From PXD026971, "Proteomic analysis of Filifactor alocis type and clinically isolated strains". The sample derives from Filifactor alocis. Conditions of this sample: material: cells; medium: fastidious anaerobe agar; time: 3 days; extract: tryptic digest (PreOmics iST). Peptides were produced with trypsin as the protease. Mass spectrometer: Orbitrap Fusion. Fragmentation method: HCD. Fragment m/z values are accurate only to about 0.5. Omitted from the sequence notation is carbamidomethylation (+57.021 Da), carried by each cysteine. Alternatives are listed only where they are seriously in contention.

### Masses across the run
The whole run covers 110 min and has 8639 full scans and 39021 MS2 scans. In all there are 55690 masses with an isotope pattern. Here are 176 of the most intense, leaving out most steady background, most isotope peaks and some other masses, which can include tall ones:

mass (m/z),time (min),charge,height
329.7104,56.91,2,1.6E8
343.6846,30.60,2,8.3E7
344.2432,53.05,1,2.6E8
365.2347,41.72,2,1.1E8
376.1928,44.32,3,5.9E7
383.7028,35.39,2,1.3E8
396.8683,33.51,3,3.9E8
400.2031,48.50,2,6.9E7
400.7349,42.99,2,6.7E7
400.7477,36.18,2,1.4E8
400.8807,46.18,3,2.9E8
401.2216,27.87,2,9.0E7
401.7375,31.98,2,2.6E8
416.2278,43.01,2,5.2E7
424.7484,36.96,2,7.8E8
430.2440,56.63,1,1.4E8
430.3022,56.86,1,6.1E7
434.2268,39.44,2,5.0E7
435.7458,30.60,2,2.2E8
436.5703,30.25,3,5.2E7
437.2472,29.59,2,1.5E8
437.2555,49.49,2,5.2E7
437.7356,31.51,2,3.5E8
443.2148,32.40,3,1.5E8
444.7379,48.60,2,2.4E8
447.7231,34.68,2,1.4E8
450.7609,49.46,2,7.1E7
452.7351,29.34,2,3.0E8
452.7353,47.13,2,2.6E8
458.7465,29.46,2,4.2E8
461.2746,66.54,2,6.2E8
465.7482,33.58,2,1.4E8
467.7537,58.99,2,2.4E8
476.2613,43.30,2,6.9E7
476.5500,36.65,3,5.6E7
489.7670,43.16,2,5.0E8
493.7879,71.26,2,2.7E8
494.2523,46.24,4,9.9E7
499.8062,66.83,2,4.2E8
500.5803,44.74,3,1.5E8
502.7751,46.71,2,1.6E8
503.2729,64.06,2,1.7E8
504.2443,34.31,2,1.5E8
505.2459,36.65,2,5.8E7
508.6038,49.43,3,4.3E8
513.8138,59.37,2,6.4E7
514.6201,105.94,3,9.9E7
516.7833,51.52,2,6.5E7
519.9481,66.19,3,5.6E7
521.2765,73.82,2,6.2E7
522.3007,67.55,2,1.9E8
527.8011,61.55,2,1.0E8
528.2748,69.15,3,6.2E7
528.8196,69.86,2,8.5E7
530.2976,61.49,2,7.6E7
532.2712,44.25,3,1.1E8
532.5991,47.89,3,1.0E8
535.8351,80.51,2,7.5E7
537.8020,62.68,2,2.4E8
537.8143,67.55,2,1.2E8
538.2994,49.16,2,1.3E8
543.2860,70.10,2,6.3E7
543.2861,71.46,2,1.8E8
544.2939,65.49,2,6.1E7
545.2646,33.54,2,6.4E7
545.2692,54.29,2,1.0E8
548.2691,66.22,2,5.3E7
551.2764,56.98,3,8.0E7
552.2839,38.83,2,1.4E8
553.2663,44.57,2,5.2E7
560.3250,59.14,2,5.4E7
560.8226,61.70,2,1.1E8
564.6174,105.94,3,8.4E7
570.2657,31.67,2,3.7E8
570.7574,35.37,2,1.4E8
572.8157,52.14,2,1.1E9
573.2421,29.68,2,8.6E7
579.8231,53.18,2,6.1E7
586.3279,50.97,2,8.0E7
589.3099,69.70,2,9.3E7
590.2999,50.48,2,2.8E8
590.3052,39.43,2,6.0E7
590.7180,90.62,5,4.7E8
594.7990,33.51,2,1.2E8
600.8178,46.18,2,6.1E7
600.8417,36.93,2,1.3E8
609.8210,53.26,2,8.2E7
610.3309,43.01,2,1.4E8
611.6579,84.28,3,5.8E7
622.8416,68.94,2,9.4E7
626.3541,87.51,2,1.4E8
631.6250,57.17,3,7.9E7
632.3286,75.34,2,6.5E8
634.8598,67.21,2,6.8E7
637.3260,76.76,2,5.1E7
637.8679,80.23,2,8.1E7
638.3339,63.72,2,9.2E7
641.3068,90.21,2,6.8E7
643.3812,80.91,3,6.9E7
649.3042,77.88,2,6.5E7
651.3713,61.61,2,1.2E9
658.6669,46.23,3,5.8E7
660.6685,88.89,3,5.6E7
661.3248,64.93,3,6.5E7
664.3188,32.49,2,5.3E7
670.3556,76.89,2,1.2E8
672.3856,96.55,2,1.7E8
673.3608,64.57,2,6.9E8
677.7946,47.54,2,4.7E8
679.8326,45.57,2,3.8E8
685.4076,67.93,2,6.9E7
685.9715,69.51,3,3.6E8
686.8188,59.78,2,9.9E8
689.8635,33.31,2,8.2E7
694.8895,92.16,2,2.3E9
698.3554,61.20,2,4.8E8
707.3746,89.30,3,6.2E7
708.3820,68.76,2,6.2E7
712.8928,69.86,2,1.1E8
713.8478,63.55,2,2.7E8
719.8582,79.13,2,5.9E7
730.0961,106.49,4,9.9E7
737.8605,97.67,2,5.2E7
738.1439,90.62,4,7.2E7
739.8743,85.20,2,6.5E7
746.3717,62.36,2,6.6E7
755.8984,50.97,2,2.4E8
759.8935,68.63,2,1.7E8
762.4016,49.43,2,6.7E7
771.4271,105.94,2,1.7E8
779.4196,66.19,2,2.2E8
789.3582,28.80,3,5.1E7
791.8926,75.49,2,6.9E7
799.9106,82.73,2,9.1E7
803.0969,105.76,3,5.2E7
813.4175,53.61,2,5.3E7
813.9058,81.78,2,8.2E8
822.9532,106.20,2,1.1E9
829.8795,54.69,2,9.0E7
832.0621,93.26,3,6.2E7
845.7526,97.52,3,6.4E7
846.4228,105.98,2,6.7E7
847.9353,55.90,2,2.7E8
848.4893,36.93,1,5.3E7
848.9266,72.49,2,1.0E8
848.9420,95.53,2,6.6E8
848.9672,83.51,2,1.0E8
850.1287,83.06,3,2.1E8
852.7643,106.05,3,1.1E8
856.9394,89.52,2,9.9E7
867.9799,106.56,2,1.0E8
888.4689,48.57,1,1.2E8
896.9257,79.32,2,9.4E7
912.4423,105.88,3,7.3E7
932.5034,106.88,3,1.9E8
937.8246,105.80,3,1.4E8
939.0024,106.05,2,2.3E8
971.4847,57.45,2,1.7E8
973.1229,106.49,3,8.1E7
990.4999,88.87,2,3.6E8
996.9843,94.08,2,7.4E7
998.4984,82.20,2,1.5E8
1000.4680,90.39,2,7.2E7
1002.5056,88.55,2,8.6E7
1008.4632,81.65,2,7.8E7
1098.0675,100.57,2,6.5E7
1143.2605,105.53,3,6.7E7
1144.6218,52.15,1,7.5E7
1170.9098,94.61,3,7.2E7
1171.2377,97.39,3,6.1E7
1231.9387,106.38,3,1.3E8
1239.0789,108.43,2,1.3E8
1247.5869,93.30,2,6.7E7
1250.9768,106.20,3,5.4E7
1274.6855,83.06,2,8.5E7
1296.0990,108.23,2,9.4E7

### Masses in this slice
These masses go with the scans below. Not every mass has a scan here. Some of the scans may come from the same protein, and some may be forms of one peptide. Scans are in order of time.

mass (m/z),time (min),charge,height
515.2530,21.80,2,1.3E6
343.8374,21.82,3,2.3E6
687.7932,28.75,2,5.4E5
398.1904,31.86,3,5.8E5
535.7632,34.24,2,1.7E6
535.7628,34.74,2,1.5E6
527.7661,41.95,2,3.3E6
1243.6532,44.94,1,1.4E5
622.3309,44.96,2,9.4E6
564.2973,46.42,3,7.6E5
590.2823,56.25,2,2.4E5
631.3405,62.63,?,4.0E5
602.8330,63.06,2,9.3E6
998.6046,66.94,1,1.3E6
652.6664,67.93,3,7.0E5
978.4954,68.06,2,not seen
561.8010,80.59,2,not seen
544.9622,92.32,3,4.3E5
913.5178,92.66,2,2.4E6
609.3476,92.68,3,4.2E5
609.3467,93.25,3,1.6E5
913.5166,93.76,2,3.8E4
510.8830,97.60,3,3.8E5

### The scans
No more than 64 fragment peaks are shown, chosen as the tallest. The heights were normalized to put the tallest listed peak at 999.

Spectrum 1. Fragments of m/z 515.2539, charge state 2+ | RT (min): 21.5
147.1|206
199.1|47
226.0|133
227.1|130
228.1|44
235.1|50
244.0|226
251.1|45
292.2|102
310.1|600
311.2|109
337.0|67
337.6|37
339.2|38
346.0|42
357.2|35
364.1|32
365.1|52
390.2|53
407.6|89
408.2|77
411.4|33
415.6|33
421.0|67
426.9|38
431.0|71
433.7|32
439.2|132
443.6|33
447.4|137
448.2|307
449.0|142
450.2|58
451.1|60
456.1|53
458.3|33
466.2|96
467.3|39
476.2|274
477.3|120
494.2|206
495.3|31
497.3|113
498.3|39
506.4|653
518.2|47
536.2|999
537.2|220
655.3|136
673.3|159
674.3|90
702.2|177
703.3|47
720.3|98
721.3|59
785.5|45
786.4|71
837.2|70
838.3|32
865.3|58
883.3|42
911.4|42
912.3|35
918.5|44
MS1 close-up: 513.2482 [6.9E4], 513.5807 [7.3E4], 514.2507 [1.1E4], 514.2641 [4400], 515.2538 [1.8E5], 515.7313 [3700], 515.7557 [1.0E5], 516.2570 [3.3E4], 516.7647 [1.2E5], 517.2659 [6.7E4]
Peptide call: ENLHPEYK (99%)
Source protein: Large ribosomal subunit protein bL31 (rpmE, D6GTR9)
Ion assignments: 147.1 = y1, 226.0 = b2-H2O, 244.0 = b2, 292.2 = y2-H2O, 310.1 = y2, 339.2 = b3-H2O, 357.2 = b3, 439.2 = y3, 466.2 = a4, 476.2 = b4-H2O, 477.3 = b4-H2O isotope, 494.2 = b4, 495.3 = b4 isotope, 506.4 = precursor-H2O^2+, 518.2 = y4-H2O, 536.2 = y4, 537.2 = y4 isotope, 655.3 = y5-H2O, 673.3 = y5, 674.3 = y5 isotope, 702.2 = b6-H2O, 720.3 = b6, 721.3 = b6 isotope, 786.4 = y6, 865.3 = b7-H2O

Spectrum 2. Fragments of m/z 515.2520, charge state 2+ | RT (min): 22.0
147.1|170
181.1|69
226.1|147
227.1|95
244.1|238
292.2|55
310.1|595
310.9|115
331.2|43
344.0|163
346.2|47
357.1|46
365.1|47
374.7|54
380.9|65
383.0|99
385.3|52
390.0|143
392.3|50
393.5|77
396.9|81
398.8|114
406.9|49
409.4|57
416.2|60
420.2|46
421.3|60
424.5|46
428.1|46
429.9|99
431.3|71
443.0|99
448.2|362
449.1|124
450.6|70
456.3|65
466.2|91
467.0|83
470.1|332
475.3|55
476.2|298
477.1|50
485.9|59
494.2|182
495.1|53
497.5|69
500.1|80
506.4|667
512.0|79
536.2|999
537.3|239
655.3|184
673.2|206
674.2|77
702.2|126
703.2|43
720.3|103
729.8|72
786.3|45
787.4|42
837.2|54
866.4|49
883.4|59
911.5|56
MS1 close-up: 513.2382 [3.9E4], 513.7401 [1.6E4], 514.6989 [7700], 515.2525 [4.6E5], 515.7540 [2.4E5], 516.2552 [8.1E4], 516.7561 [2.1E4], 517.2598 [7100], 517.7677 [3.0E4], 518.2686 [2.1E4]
Same precursor as scan 1 and at about the same time. The peaks in common include that scan's b3, b4, b6, y1, y2, y4, y5 and y6.
Peptide call: ENLHPEYK (99%)
Source protein: Large ribosomal subunit protein bL31 (rpmE, D6GTR9)
Ion assignments: 147.1 = y1, 226.1 = b2-H2O, 244.1 = b2, 292.2 = y2-H2O, 310.1 = y2, 357.1 = b3, 421.3 = y3-H2O, 476.2 = b4-H2O, 494.2 = b4, 495.1 = b4 isotope, 506.4 = precursor-H2O^2+, 536.2 = y4, 537.3 = y4 isotope, 655.3 = y5-H2O, 673.2 = y5, 674.2 = y5 isotope, 720.3 = b6, 786.3 = y6, 866.4 = b7-NH3, 883.4 = b7

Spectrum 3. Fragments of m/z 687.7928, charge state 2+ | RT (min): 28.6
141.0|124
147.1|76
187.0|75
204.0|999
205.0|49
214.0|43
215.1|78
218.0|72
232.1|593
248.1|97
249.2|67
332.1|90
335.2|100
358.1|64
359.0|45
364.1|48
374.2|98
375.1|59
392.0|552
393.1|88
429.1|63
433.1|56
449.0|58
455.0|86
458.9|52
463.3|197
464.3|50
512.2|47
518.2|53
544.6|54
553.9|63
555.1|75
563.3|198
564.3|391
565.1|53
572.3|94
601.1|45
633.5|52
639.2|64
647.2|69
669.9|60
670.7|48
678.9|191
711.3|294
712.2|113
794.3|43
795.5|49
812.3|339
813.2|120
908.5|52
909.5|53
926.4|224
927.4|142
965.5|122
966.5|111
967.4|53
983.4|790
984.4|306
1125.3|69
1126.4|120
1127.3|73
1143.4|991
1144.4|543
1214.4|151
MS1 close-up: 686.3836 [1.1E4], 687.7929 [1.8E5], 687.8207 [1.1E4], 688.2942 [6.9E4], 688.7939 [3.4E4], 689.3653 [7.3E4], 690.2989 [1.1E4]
Peptide call: CACGNTFTAGSTK (99%)
Source protein: Large ribosomal subunit protein bL31 (rpmE, D6GTR9)
Ion assignments: 147.1 = y1, 204.0 = a2, 214.0 = b2-H2O, 232.1 = b2, 248.1 = y2, 335.2 = y3, 364.1 = a3, 374.2 = y4-H2O or b3-H2O, 392.0 = b3 or y4, 449.0 = b4, 463.3 = y5, 464.3 = y5 isotope, 563.3 = b5 or y11-H2O^2+, 564.3 = y6, 565.1 = y6 isotope, 572.3 = y11^2+, 647.2 = b6-NH3, 678.9 = precursor-H2O^2+, 711.3 = y7, 712.2 = y7 isotope, 812.3 = y8, 813.2 = y8 isotope, 908.5 = y9-H2O, 909.5 = y9-NH3, 926.4 = y9, 927.4 = y9 isotope, 965.5 = y10-H2O or b9-H2O, 983.4 = y10, 984.4 = y10 isotope, 1126.4 = y11-NH3, 1143.4 = y11, 1144.4 = y11 isotope, 1214.4 = y12

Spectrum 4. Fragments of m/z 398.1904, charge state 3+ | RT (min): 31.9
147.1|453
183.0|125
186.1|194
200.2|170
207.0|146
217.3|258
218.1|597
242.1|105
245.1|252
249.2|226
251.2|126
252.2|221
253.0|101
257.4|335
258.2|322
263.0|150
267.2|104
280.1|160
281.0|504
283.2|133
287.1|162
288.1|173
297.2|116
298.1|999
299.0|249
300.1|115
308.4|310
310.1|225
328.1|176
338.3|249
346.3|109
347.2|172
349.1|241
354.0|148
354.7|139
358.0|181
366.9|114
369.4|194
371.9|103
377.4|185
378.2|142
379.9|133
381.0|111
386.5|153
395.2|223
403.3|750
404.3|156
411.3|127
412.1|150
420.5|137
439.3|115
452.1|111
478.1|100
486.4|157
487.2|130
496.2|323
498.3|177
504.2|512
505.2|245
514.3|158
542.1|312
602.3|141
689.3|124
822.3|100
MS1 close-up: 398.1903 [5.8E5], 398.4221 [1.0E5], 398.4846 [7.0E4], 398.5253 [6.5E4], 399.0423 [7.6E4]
Peptide call: CHPFFTGQAK (98%)
Source protein: Large ribosomal subunit protein bL31 (rpmE, D6GTR9)
Ion assignments: 147.1 = y1, 200.2 = y2-H2O, 218.1 = y2, 280.1 = b2-H2O, 298.1 = b2, 346.3 = y3, 395.2 = b3, 403.3 = y4, 404.3 = y4 isotope, 504.2 = y5, 542.1 = b4, 689.3 = b5

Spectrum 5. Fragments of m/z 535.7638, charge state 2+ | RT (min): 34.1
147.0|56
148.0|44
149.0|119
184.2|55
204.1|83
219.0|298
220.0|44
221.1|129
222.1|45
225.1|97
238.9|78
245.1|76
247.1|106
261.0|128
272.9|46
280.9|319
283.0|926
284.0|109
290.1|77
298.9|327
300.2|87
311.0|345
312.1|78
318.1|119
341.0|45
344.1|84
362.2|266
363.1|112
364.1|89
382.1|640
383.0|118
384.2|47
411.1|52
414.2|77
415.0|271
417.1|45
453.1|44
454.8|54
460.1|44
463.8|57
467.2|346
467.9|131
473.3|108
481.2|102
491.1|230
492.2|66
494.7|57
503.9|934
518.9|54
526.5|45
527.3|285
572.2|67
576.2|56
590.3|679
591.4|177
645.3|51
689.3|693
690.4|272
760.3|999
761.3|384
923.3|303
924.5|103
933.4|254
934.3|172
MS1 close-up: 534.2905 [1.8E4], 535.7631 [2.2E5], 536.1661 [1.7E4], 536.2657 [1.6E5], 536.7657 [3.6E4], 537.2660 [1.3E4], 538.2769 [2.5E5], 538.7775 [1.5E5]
Peptide call: M[Oxidation]YAVVETGGK (99%)
Source protein: Large ribosomal subunit protein bL21 (rplU, D6GS76)
Ion assignments: 147.0 = y1, 204.1 = y2, 261.0 = y3, 283.0 = a2, 311.0 = b2, 344.1 = y4-H2O, 362.2 = y4, 382.1 = b3, 383.0 = b3 isotope, 481.2 = b4, 491.1 = y5, 492.2 = y5 isotope, 572.2 = y6-H2O, 590.3 = y6, 591.4 = y6 isotope, 689.3 = y7, 690.4 = y7 isotope, 760.3 = y8, 761.3 = y8 isotope, 923.3 = y9, 924.5 = y9 isotope

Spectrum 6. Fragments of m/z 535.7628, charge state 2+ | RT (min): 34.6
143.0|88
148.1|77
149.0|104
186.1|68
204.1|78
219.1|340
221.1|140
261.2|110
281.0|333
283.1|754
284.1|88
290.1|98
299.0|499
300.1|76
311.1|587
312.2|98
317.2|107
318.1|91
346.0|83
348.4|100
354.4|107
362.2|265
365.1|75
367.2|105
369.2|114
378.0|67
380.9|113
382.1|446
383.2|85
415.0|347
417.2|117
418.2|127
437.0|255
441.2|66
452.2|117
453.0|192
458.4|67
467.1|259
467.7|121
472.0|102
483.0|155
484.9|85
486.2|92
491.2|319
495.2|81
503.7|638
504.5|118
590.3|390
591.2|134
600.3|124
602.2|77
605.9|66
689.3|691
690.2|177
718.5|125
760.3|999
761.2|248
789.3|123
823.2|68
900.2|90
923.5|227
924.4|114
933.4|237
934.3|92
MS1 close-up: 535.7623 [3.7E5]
The same precursor as scan 5 and at about the same time. Shared peaks include that scan's y2, y3, y4, y5, y6, y7, y8 and y9.
Peptide call: M[Oxidation]YAVVETGGK (99%)
Source protein: Large ribosomal subunit protein bL21 (rplU, D6GS76)
Ion assignments: 186.1 = y2-H2O, 204.1 = y2, 261.2 = y3, 283.1 = a2, 311.1 = b2, 362.2 = y4, 365.1 = b3-NH3, 380.9 = y8^2+, 382.1 = b3, 383.2 = b3 isotope, 491.2 = y5, 590.3 = y6, 591.2 = y6 isotope, 689.3 = y7, 690.2 = y7 isotope, 760.3 = y8, 761.2 = y8 isotope, 923.5 = y9

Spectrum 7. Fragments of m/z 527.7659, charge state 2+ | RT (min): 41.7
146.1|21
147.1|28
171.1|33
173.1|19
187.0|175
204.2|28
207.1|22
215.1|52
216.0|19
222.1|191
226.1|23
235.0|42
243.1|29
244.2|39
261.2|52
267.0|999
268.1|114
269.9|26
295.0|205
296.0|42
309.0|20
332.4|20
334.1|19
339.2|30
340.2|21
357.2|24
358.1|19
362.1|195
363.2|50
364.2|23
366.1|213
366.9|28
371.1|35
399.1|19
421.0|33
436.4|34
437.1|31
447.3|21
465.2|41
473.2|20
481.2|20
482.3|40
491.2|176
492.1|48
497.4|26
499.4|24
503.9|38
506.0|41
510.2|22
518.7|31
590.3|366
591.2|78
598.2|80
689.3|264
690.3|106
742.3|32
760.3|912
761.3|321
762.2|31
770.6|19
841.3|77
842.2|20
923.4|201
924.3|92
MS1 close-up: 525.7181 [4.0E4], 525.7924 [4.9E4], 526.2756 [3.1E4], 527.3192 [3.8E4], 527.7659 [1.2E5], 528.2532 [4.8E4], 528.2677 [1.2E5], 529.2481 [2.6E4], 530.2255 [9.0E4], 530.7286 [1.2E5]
Compared with scan 6, the neutral mass is about 15.99 Da lighter. Recurring here: scan 6's y2, y3, y4, y5, y6, y7, y8 and y9. Moved by the same mass: scan 6's b2 to 295.0, b3 to 366.1.
Peptide call: MYAVVETGGK (99%)
Source protein: Large ribosomal subunit protein bL21 (rplU, D6GS76)
Ion assignments: 147.1 = y1, 187.0 = y2-NH3, 204.2 = y2, 243.1 = y3-H2O, 261.2 = y3, 267.0 = a2, 295.0 = b2, 362.1 = y4, 363.2 = y4 isotope, 366.1 = b3, 366.9 = b3 isotope, 437.1 = a4, 465.2 = b4, 473.2 = y5-H2O, 491.2 = y5, 492.1 = y5 isotope, 518.7 = precursor-H2O^2+, 590.3 = y6, 591.2 = y6 isotope, 689.3 = y7, 690.3 = y7 isotope, 742.3 = y8-H2O, 760.3 = y8, 761.3 = y8 isotope, 923.4 = y9, 924.3 = y9 isotope

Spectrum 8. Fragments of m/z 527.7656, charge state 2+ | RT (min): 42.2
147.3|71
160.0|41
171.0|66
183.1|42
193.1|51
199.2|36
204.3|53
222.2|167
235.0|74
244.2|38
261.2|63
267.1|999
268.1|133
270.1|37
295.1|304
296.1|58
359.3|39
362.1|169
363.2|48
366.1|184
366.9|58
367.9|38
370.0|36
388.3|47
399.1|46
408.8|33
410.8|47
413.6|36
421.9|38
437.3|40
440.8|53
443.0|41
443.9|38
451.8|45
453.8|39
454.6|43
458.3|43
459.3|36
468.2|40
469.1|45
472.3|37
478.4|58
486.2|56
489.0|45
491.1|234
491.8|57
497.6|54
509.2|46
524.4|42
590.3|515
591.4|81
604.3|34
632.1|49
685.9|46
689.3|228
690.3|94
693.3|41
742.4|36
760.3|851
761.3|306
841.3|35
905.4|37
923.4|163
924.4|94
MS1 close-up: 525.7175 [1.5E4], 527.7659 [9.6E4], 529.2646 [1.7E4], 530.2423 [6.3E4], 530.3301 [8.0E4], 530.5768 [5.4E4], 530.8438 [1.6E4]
Same precursor as scan 7 and at about the same time. Recurring here: scan 7's b3, y3, y4, y5, y6, y7, y8 and y9.
Peptide call: MYAVVETGGK (99%)
Source protein: Large ribosomal subunit protein bL21 (rplU, D6GS76)
Ion assignments: 261.2 = y3, 267.1 = a2, 295.1 = b2, 362.1 = y4, 363.2 = y4 isotope, 366.1 = b3, 366.9 = b3 isotope, 437.3 = a4, 491.1 = y5, 590.3 = y6, 591.4 = y6 isotope, 689.3 = y7, 690.3 = y7 isotope, 693.3 = b6, 742.4 = y8-H2O, 760.3 = y8, 761.3 = y8 isotope, 905.4 = y9-H2O, 923.4 = y9, 924.4 = y9 isotope

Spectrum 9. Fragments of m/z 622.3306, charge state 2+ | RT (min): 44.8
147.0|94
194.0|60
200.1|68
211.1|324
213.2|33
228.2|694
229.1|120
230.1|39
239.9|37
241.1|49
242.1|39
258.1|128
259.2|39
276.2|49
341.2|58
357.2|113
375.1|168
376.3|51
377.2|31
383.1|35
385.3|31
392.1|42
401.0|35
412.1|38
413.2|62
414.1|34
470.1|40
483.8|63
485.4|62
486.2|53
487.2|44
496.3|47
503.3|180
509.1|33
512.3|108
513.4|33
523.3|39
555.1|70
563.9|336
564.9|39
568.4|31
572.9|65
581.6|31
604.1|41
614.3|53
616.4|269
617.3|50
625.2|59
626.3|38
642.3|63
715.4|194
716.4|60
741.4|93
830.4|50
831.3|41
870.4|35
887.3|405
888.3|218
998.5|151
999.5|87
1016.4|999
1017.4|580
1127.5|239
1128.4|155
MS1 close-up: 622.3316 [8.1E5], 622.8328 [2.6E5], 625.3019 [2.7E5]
Peptide call: VQEGDVIQVEK (99%)
Source protein: Large ribosomal subunit protein bL21 (rplU, D6GS76)
Ion assignments: 147.0 = y1, 200.1 = a2, 211.1 = b2-NH3, 228.2 = b2, 258.1 = y2-H2O, 276.2 = y2, 357.2 = b3, 375.1 = y3, 503.3 = y4, 512.3 = b5-NH3, 513.4 = b5-NH3 isotope, 563.9 = y10-H2O^2+, 572.9 = y10^2+, 616.4 = y5, 617.3 = y5 isotope, 715.4 = y6, 716.4 = y6 isotope, 741.4 = b7, 830.4 = y7, 870.4 = y8-NH3, 887.3 = y8, 888.3 = y8 isotope, 998.5 = y9-H2O, 999.5 = y9-H2O isotope, 1016.4 = y9, 1017.4 = y9 isotope, 1127.5 = y10-NH3, 1128.4 = y10-NH3 isotope

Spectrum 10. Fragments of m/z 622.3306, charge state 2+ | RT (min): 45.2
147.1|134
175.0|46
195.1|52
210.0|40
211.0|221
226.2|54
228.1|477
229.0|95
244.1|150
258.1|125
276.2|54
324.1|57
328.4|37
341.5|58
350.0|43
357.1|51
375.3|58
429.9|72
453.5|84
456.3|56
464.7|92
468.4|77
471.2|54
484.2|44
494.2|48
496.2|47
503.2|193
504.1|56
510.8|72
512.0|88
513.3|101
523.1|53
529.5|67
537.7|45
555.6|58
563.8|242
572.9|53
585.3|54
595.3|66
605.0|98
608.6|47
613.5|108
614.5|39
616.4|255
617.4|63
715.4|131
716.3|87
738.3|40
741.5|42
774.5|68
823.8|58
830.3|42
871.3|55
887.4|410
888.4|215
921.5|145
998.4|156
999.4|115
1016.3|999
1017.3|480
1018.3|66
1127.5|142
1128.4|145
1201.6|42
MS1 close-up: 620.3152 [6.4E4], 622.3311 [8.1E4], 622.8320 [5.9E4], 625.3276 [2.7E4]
Same precursor as scan 9 and at about the same time. Shared peaks include that scan's y3, y4, y5, y6, y7, y8, y9 and y10^2+.
Peptide call: VQEGDVIQVEK (99%)
Source protein: Large ribosomal subunit protein bL21 (rplU, D6GS76)
Ion assignments: 147.1 = y1, 210.0 = b2-H2O, 211.0 = b2-NH3, 228.1 = b2, 258.1 = y2-H2O, 276.2 = y2, 357.1 = b3, 375.3 = y3, 503.2 = y4, 504.1 = y4 isotope, 563.8 = y10-H2O^2+, 572.9 = y10^2+, 613.5 = precursor-H2O^2+, 616.4 = y5, 617.4 = y5 isotope, 715.4 = y6, 830.3 = y7, 887.4 = y8, 888.4 = y8 isotope, 998.4 = y9-H2O, 1016.3 = y9, 1017.3 = y9 isotope, 1127.5 = y10-NH3

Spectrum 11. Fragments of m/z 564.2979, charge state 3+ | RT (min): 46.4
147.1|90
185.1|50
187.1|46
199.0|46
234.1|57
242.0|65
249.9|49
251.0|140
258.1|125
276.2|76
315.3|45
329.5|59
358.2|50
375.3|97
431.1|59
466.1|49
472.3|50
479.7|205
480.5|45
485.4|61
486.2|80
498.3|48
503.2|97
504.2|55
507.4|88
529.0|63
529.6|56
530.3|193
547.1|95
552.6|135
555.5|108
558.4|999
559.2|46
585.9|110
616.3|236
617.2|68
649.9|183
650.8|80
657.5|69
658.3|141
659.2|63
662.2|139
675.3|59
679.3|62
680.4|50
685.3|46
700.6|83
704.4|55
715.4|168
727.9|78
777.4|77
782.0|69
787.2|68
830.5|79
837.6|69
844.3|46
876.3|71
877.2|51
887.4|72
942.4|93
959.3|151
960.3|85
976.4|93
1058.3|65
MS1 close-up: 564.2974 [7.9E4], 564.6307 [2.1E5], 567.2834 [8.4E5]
Against scan 9, this peptide measures about 447.23 Da heavier. The peaks in common include scan 9's y1, y2, y3, y4, y5, y6, y7 and y8. Shifted by that mass: that scan's b2 to 675.3 (b5 here).
Peptide call: QYRVQEGDVIQVEK (99%)
Source protein: Large ribosomal subunit protein bL21 (rplU, D6GS76)
Ion assignments: 147.1 = y1, 258.1 = y2-H2O, 276.2 = y2, 375.3 = y3, 479.7 = b8-H2O^2+, 486.2 = y4-NH3, 503.2 = y4, 530.3 = b4-NH3, 547.1 = b4, 558.4 = precursor-H2O^3+, 585.9 = b10-H2O^2+, 616.3 = y5, 617.2 = y5 isotope, 649.9 = b11-H2O^2+, 658.3 = b5-NH3, 659.2 = b5-NH3 isotope, 675.3 = b5, 700.6 = y12^2+, 715.4 = y6, 782.0 = y13^2+, 830.5 = y7, 844.3 = b7-NH3, 887.4 = y8, 976.4 = b8

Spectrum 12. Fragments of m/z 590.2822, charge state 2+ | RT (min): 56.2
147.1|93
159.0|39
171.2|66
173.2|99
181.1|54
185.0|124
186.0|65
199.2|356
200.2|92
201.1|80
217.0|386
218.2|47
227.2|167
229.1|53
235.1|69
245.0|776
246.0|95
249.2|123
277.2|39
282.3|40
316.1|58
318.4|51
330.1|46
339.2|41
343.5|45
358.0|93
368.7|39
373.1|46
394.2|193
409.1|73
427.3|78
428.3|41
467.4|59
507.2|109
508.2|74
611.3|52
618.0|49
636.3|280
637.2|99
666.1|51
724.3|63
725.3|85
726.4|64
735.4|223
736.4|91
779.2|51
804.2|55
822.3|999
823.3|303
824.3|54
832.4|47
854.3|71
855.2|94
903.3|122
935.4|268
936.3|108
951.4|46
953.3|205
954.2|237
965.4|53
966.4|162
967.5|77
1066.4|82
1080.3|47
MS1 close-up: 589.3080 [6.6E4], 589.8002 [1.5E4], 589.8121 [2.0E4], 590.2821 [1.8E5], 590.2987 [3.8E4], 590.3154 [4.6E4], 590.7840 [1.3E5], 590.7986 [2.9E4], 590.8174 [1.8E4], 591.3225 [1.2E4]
Peptide call: DEISVEICSK (99%)
Source protein: Large ribosomal subunit protein bL31 (rpmE, D6GTR9)
Ion assignments: 147.1 = y1, 217.0 = a2, 245.0 = b2, 330.1 = a3, 358.0 = b3, 394.2 = y3, 507.2 = y4, 636.3 = y5, 637.2 = y5 isotope, 735.4 = y6, 736.4 = y6 isotope, 804.2 = y7-H2O, 822.3 = y7, 823.3 = y7 isotope, 935.4 = y8, 936.3 = y8 isotope

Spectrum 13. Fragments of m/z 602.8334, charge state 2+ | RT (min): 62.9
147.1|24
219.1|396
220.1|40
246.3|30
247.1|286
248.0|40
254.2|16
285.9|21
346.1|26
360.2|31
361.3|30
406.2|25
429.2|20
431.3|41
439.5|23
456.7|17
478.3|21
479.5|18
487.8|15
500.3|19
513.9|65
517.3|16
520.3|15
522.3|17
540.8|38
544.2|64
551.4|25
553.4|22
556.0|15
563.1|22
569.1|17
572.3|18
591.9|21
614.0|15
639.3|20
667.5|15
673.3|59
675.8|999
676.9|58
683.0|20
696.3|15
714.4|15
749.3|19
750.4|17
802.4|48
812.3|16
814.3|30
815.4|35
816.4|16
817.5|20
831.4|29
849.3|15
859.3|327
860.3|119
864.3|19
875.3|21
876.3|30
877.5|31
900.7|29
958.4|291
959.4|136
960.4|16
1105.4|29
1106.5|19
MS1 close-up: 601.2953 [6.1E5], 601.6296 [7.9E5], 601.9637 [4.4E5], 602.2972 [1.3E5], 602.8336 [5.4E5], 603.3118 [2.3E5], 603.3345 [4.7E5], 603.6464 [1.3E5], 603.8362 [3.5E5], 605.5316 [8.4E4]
Peptide call: VFVGEELANVK (99%)
Source protein: Large ribosomal subunit protein bL21 (rplU, D6GS76)
Ion assignments: 147.1 = y1, 219.1 = a2, 246.3 = y2, 247.1 = b2, 346.1 = b3, 360.2 = y3, 431.3 = y4, 553.4 = y10^2+, 673.3 = y6, 802.4 = y7, 859.3 = y8, 860.3 = y8 isotope, 958.4 = y9, 1105.4 = y10, 1106.5 = y10 isotope

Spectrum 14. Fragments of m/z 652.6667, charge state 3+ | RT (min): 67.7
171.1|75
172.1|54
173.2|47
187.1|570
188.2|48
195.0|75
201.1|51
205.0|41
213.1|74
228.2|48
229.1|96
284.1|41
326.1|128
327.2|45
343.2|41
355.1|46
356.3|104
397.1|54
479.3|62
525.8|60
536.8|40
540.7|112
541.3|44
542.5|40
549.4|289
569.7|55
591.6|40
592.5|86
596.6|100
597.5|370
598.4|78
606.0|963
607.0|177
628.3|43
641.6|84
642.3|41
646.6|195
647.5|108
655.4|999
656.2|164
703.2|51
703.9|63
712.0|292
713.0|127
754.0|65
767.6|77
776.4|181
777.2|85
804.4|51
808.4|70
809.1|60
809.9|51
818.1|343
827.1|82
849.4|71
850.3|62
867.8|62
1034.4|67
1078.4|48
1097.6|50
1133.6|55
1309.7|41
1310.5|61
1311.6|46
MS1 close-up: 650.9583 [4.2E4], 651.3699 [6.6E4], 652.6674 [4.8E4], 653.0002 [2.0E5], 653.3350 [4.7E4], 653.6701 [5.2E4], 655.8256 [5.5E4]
Peptide call: QGHRQPYTELVIETVEG (99%)
Source protein: Large ribosomal subunit protein bL21 (rplU, D6GS76)
Ion assignments: 187.1 = y2-H2O, 205.0 = y2, 479.3 = b4, 540.7 = b9-NH3^2+ or b9-H2O^2+, 549.4 = b9^2+, 606.0 = b10^2+, 655.4 = b11^2+, 712.0 = b12^2+, 776.4 = b13^2+, 827.1 = b14^2+, 849.4 = b7-H2O, 1097.6 = b9, 1309.7 = b11

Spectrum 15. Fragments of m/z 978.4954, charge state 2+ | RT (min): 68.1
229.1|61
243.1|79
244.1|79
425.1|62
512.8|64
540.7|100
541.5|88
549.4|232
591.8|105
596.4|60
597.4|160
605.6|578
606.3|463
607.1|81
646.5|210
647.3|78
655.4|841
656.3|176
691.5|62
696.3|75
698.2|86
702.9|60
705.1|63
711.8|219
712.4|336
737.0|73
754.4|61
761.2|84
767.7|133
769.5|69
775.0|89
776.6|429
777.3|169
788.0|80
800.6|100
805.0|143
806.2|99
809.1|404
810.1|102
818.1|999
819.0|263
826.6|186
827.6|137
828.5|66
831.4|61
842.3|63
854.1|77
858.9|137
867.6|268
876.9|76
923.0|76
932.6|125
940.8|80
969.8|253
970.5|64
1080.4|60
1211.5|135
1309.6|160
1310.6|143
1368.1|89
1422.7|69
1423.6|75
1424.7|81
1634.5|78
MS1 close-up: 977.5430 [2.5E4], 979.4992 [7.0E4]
The same neutral mass as scan 14, at another charge and at about the same time. Shared peaks include that scan's b9^2+, b10^2+, b11, b11^2+, b12^2+ and b13^2+.
Peptide call: QGHRQPYTELVIETVEG (99%)
Source protein: Large ribosomal subunit protein bL21 (rplU, D6GS76)
Ion assignments: 549.4 = b9^2+, 605.6 = b10^2+, 647.3 = y6, 655.4 = b11^2+, 711.8 = b12^2+, 776.6 = b13^2+, 867.6 = b7, 969.8 = precursor-H2O^2+, 970.5 = y9-H2O, 1080.4 = b9-NH3, 1309.6 = b11, 1310.6 = b11 isotope, 1422.7 = b12, 1423.6 = b12 isotope

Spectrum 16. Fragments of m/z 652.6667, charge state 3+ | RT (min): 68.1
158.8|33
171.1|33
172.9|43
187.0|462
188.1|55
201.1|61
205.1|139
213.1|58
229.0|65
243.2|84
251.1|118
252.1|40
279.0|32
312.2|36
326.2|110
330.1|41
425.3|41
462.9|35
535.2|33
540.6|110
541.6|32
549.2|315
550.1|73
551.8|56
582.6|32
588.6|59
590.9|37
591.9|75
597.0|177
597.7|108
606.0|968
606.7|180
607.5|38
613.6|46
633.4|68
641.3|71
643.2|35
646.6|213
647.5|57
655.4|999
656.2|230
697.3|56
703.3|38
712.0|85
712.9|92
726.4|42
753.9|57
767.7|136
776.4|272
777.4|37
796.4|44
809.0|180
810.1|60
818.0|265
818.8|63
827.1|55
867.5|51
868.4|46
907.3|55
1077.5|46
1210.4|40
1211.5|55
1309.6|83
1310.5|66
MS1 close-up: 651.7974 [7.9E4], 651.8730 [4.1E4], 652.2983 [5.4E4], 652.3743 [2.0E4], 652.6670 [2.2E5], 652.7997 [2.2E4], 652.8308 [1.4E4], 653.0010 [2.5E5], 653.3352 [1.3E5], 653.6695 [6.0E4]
The same precursor as scan 14 and at about the same time. Shared peaks include scan 14's b9^2+, b10^2+, b11, b11^2+, b12^2+, b13^2+, b14^2+ and y2.
Peptide call: QGHRQPYTELVIETVEG (99%)
Source protein: Large ribosomal subunit protein bL21 (rplU, D6GS76)
Ion assignments: 187.0 = y2-H2O, 205.1 = y2, 540.6 = b9-H2O^2+ or b9-NH3^2+, 549.2 = b9^2+, 597.0 = b10-H2O^2+, 606.0 = b10^2+, 655.4 = b11^2+, 712.0 = b12^2+, 767.7 = b13-H2O^2+, 776.4 = b13^2+, 827.1 = b14^2+, 867.5 = b7, 1210.4 = b10, 1309.6 = b11, 1310.5 = b11 isotope

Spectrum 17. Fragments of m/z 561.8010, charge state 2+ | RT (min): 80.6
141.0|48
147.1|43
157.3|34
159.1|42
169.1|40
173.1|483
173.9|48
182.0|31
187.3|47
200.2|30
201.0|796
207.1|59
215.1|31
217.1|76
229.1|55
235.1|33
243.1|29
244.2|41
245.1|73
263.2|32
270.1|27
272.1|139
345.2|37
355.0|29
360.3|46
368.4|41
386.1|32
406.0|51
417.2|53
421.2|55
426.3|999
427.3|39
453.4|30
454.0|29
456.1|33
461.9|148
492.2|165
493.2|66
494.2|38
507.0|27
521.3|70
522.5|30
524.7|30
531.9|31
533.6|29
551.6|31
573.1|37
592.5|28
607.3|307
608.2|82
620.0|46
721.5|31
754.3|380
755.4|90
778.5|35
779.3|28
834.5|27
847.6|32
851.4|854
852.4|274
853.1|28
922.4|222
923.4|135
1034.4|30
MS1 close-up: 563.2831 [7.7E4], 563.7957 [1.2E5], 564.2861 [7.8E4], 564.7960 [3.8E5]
Peptide call: SLAPFDFAVR (90%)
Source protein: ATP-dependent DNA helicase RecG (recG, D6GQ92)
Ion assignments: 173.1 = a2, 201.0 = b2, 272.1 = b3, 345.2 = y3, 426.3 = y7^2+, 461.9 = y8^2+, 492.2 = y4, 493.2 = y4 isotope, 607.3 = y5, 608.2 = y5 isotope, 754.3 = y6, 755.4 = y6 isotope, 851.4 = y7, 852.4 = y7 isotope, 922.4 = y8, 923.4 = y8 isotope

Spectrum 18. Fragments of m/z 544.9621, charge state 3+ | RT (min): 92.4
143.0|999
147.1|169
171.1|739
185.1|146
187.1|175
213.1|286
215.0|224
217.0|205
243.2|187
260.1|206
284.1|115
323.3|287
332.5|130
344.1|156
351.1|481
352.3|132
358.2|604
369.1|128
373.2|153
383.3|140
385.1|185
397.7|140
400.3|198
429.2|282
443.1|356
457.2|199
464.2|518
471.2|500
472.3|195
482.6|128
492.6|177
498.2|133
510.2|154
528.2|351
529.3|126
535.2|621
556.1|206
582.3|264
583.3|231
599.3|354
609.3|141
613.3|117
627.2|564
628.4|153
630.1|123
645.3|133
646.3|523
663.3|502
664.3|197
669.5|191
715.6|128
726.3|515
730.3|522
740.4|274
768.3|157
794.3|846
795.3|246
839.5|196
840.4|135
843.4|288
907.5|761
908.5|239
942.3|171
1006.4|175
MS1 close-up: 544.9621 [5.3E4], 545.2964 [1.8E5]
Peptide call: none found

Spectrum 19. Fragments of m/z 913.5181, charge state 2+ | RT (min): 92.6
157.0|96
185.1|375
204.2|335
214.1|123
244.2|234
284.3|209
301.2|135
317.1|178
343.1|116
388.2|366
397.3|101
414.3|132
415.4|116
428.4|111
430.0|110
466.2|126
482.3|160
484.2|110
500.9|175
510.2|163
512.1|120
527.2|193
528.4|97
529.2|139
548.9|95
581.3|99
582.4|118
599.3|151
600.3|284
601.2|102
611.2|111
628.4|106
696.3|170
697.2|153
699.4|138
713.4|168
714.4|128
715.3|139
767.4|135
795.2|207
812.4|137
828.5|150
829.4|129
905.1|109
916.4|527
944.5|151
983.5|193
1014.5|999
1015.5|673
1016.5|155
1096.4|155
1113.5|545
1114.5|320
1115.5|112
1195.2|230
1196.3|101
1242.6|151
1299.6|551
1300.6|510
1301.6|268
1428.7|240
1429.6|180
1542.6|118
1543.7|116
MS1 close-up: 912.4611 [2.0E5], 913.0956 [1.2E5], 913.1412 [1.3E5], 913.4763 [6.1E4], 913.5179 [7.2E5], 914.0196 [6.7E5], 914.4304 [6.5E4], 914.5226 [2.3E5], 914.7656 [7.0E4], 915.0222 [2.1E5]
Peptide call: LAVNEGEVVSLDVIALGK (99%)
Source protein: Large ribosomal subunit protein bL21 (rplU, D6GS76)
Ion assignments: 157.0 = a2, 185.1 = b2, 204.2 = y2, 284.3 = b3, 317.1 = y3, 388.2 = y4, 484.2 = y5-NH3, 510.2 = b5-NH3, 527.2 = b5, 582.4 = y6-H2O, 600.3 = y6, 601.2 = y6 isotope, 696.3 = b7-NH3, 713.4 = b7, 715.3 = y7, 795.2 = b8-NH3, 812.4 = b8, 828.5 = y8, 1014.5 = y10, 1015.5 = y10 isotope, 1113.5 = y11, 1114.5 = y11 isotope, 1242.6 = y12, 1299.6 = y13, 1300.6 = y13 isotope, 1428.7 = y14, 1429.6 = y14 isotope, 1542.6 = y15, 1543.7 = y15 isotope

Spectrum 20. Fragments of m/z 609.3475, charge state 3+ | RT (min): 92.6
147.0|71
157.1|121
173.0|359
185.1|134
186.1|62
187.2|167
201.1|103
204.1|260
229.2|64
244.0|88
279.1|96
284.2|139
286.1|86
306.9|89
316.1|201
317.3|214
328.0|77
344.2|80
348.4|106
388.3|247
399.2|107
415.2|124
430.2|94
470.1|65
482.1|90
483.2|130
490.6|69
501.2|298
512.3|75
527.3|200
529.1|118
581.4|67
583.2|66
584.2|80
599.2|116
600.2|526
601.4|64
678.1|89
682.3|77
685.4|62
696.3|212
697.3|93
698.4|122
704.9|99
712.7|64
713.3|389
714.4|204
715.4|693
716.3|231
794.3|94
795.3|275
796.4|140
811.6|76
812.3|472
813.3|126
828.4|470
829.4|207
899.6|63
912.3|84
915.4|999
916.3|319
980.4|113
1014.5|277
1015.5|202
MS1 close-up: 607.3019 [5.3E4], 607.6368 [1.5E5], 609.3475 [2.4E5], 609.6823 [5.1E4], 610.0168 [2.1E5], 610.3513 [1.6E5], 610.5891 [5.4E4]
The same neutral mass as scan 19, at another charge and at about the same time. The peaks in common include that scan's b7, y2, y3, y4, y6, y7, y8 and y10.
Peptide call: LAVNEGEVVSLDVIALGK (99%)
Source protein: Large ribosomal subunit protein bL21 (rplU, D6GS76)
Ion assignments: 147.0 = y1, 157.1 = a2, 185.1 = b2, 187.2 = y2-NH3, 204.1 = y2, 284.2 = b3, 317.3 = y3, 388.3 = y4, 483.2 = y5-H2O, 501.2 = y5, 527.3 = b5, 583.2 = y6-NH3, 584.2 = b6, 600.2 = y6, 601.4 = y6 isotope, 685.4 = a7, 696.3 = b7-NH3, 697.3 = b7-NH3 isotope, 698.4 = y7-NH3, 713.3 = b7, 714.4 = b7 isotope, 715.4 = y7, 716.3 = y7 isotope, 794.3 = b8-H2O, 795.3 = b8-NH3, 796.4 = b8-NH3 isotope, 812.3 = b8 or b16^2+, 828.4 = y8, 829.4 = y8 isotope, 915.4 = y9, 916.3 = y9 isotope, 1014.5 = y10, 1015.5 = y10 isotope

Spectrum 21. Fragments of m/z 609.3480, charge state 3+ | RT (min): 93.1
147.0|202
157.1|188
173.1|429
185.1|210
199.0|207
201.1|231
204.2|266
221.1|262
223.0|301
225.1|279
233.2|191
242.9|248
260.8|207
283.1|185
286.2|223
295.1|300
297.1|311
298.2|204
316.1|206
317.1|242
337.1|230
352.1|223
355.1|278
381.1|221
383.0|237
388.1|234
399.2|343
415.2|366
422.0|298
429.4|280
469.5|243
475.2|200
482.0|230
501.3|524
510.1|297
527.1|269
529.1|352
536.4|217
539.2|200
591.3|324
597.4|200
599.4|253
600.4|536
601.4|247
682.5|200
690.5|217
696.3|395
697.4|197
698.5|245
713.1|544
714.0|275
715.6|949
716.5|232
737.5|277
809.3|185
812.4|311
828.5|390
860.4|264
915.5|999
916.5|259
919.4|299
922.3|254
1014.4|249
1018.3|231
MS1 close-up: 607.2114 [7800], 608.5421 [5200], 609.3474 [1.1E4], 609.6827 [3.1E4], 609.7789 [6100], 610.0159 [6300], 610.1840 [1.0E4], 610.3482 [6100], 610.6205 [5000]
The same neutral mass as scan 19, in a different charge state. Shared peaks include that scan's b2, b8, y2, y3, y4, y6 and y8.
Peptide call: LAVNEGEVVSLDVIALGK (99%)
Source protein: Large ribosomal subunit protein bL21 (rplU, D6GS76)
Ion assignments: 147.0 = y1, 157.1 = a2, 185.1 = b2, 204.2 = y2, 317.1 = y3, 388.1 = y4, 501.3 = y5, 600.4 = y6, 601.4 = y6 isotope, 696.3 = b7-NH3, 812.4 = b8, 828.5 = y8, 915.5 = y9, 916.5 = y9 isotope

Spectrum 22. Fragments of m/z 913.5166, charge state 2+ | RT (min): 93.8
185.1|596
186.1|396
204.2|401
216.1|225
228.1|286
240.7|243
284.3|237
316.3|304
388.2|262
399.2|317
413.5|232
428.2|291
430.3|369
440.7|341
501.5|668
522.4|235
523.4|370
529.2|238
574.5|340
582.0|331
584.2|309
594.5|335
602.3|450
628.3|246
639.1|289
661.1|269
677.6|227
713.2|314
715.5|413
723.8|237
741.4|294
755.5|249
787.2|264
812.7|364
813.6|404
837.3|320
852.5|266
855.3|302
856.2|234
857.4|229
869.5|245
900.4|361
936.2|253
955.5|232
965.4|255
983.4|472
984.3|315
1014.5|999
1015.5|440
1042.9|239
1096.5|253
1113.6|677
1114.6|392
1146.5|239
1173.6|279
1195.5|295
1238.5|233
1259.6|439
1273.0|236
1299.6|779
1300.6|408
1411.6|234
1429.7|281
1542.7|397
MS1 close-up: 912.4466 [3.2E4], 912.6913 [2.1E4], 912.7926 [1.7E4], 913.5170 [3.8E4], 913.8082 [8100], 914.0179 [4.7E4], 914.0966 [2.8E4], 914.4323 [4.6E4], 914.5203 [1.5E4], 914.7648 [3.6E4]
The same neutral mass as scan 20, at another charge. Recurring here: that scan's b3, b6, b7, y2, y4, y5, y7 and y10.
Peptide call: LAVNEGEVVSLDVIALGK (99%)
Source protein: Large ribosomal subunit protein bL21 (rplU, D6GS76)
Ion assignments: 185.1 = b2, 204.2 = y2, 284.3 = b3, 388.2 = y4, 501.5 = y5, 584.2 = b6, 713.2 = b7, 715.5 = y7, 1014.5 = y10, 1015.5 = y10 isotope, 1113.6 = y11, 1114.6 = y11 isotope, 1299.6 = y13, 1300.6 = y13 isotope, 1542.7 = y15

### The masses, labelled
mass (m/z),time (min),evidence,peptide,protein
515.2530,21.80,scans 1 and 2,ENLHPEYK,rpmE
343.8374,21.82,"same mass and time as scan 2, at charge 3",ENLHPEYK,rpmE
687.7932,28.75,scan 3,CACGNTFTAGSTK,rpmE
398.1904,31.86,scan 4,CHPFFTGQAK,rpmE
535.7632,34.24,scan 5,M[Oxidation]YAVVETGGK,rplU
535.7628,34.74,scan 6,M[Oxidation]YAVVETGGK,rplU
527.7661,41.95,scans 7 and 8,MYAVVETGGK,rplU
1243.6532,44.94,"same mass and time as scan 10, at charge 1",VQEGDVIQVEK,rplU
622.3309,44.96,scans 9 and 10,VQEGDVIQVEK,rplU
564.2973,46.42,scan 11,QYRVQEGDVIQVEK,rplU
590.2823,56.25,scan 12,DEISVEICSK,rpmE
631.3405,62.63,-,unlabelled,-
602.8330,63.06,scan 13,VFVGEELANVK,rplU
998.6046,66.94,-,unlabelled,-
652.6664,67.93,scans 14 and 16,QGHRQPYTELVIETVEG,rplU
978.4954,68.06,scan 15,QGHRQPYTELVIETVEG,rplU
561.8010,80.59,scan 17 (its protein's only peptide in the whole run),SLAPFDFAVR,recG (rests on one peptide)
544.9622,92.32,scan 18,unlabelled,-
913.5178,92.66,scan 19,LAVNEGEVVSLDVIALGK,rplU
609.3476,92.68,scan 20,LAVNEGEVVSLDVIALGK,rplU
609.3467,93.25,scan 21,LAVNEGEVVSLDVIALGK,rplU
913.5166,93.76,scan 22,LAVNEGEVVSLDVIALGK,rplU
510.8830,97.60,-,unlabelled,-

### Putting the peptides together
- Scans 1, 2, 3, 4 and 12: 4 peptides of Large ribosomal subunit protein bL31 (rpmE, D6GTR9). These scans cover residues 3-10 and 16-48 of its 66 residues.
- Scans 5, 6, 7, 8, 9, 10, 11, 13, 14, 15, 16, 19, 20, 21 and 22: 6 peptides of Large ribosomal subunit protein bL21 (rplU, D6GS76). These scans cover residues 1-42, 46-56 and 85-101 of its 101 residues.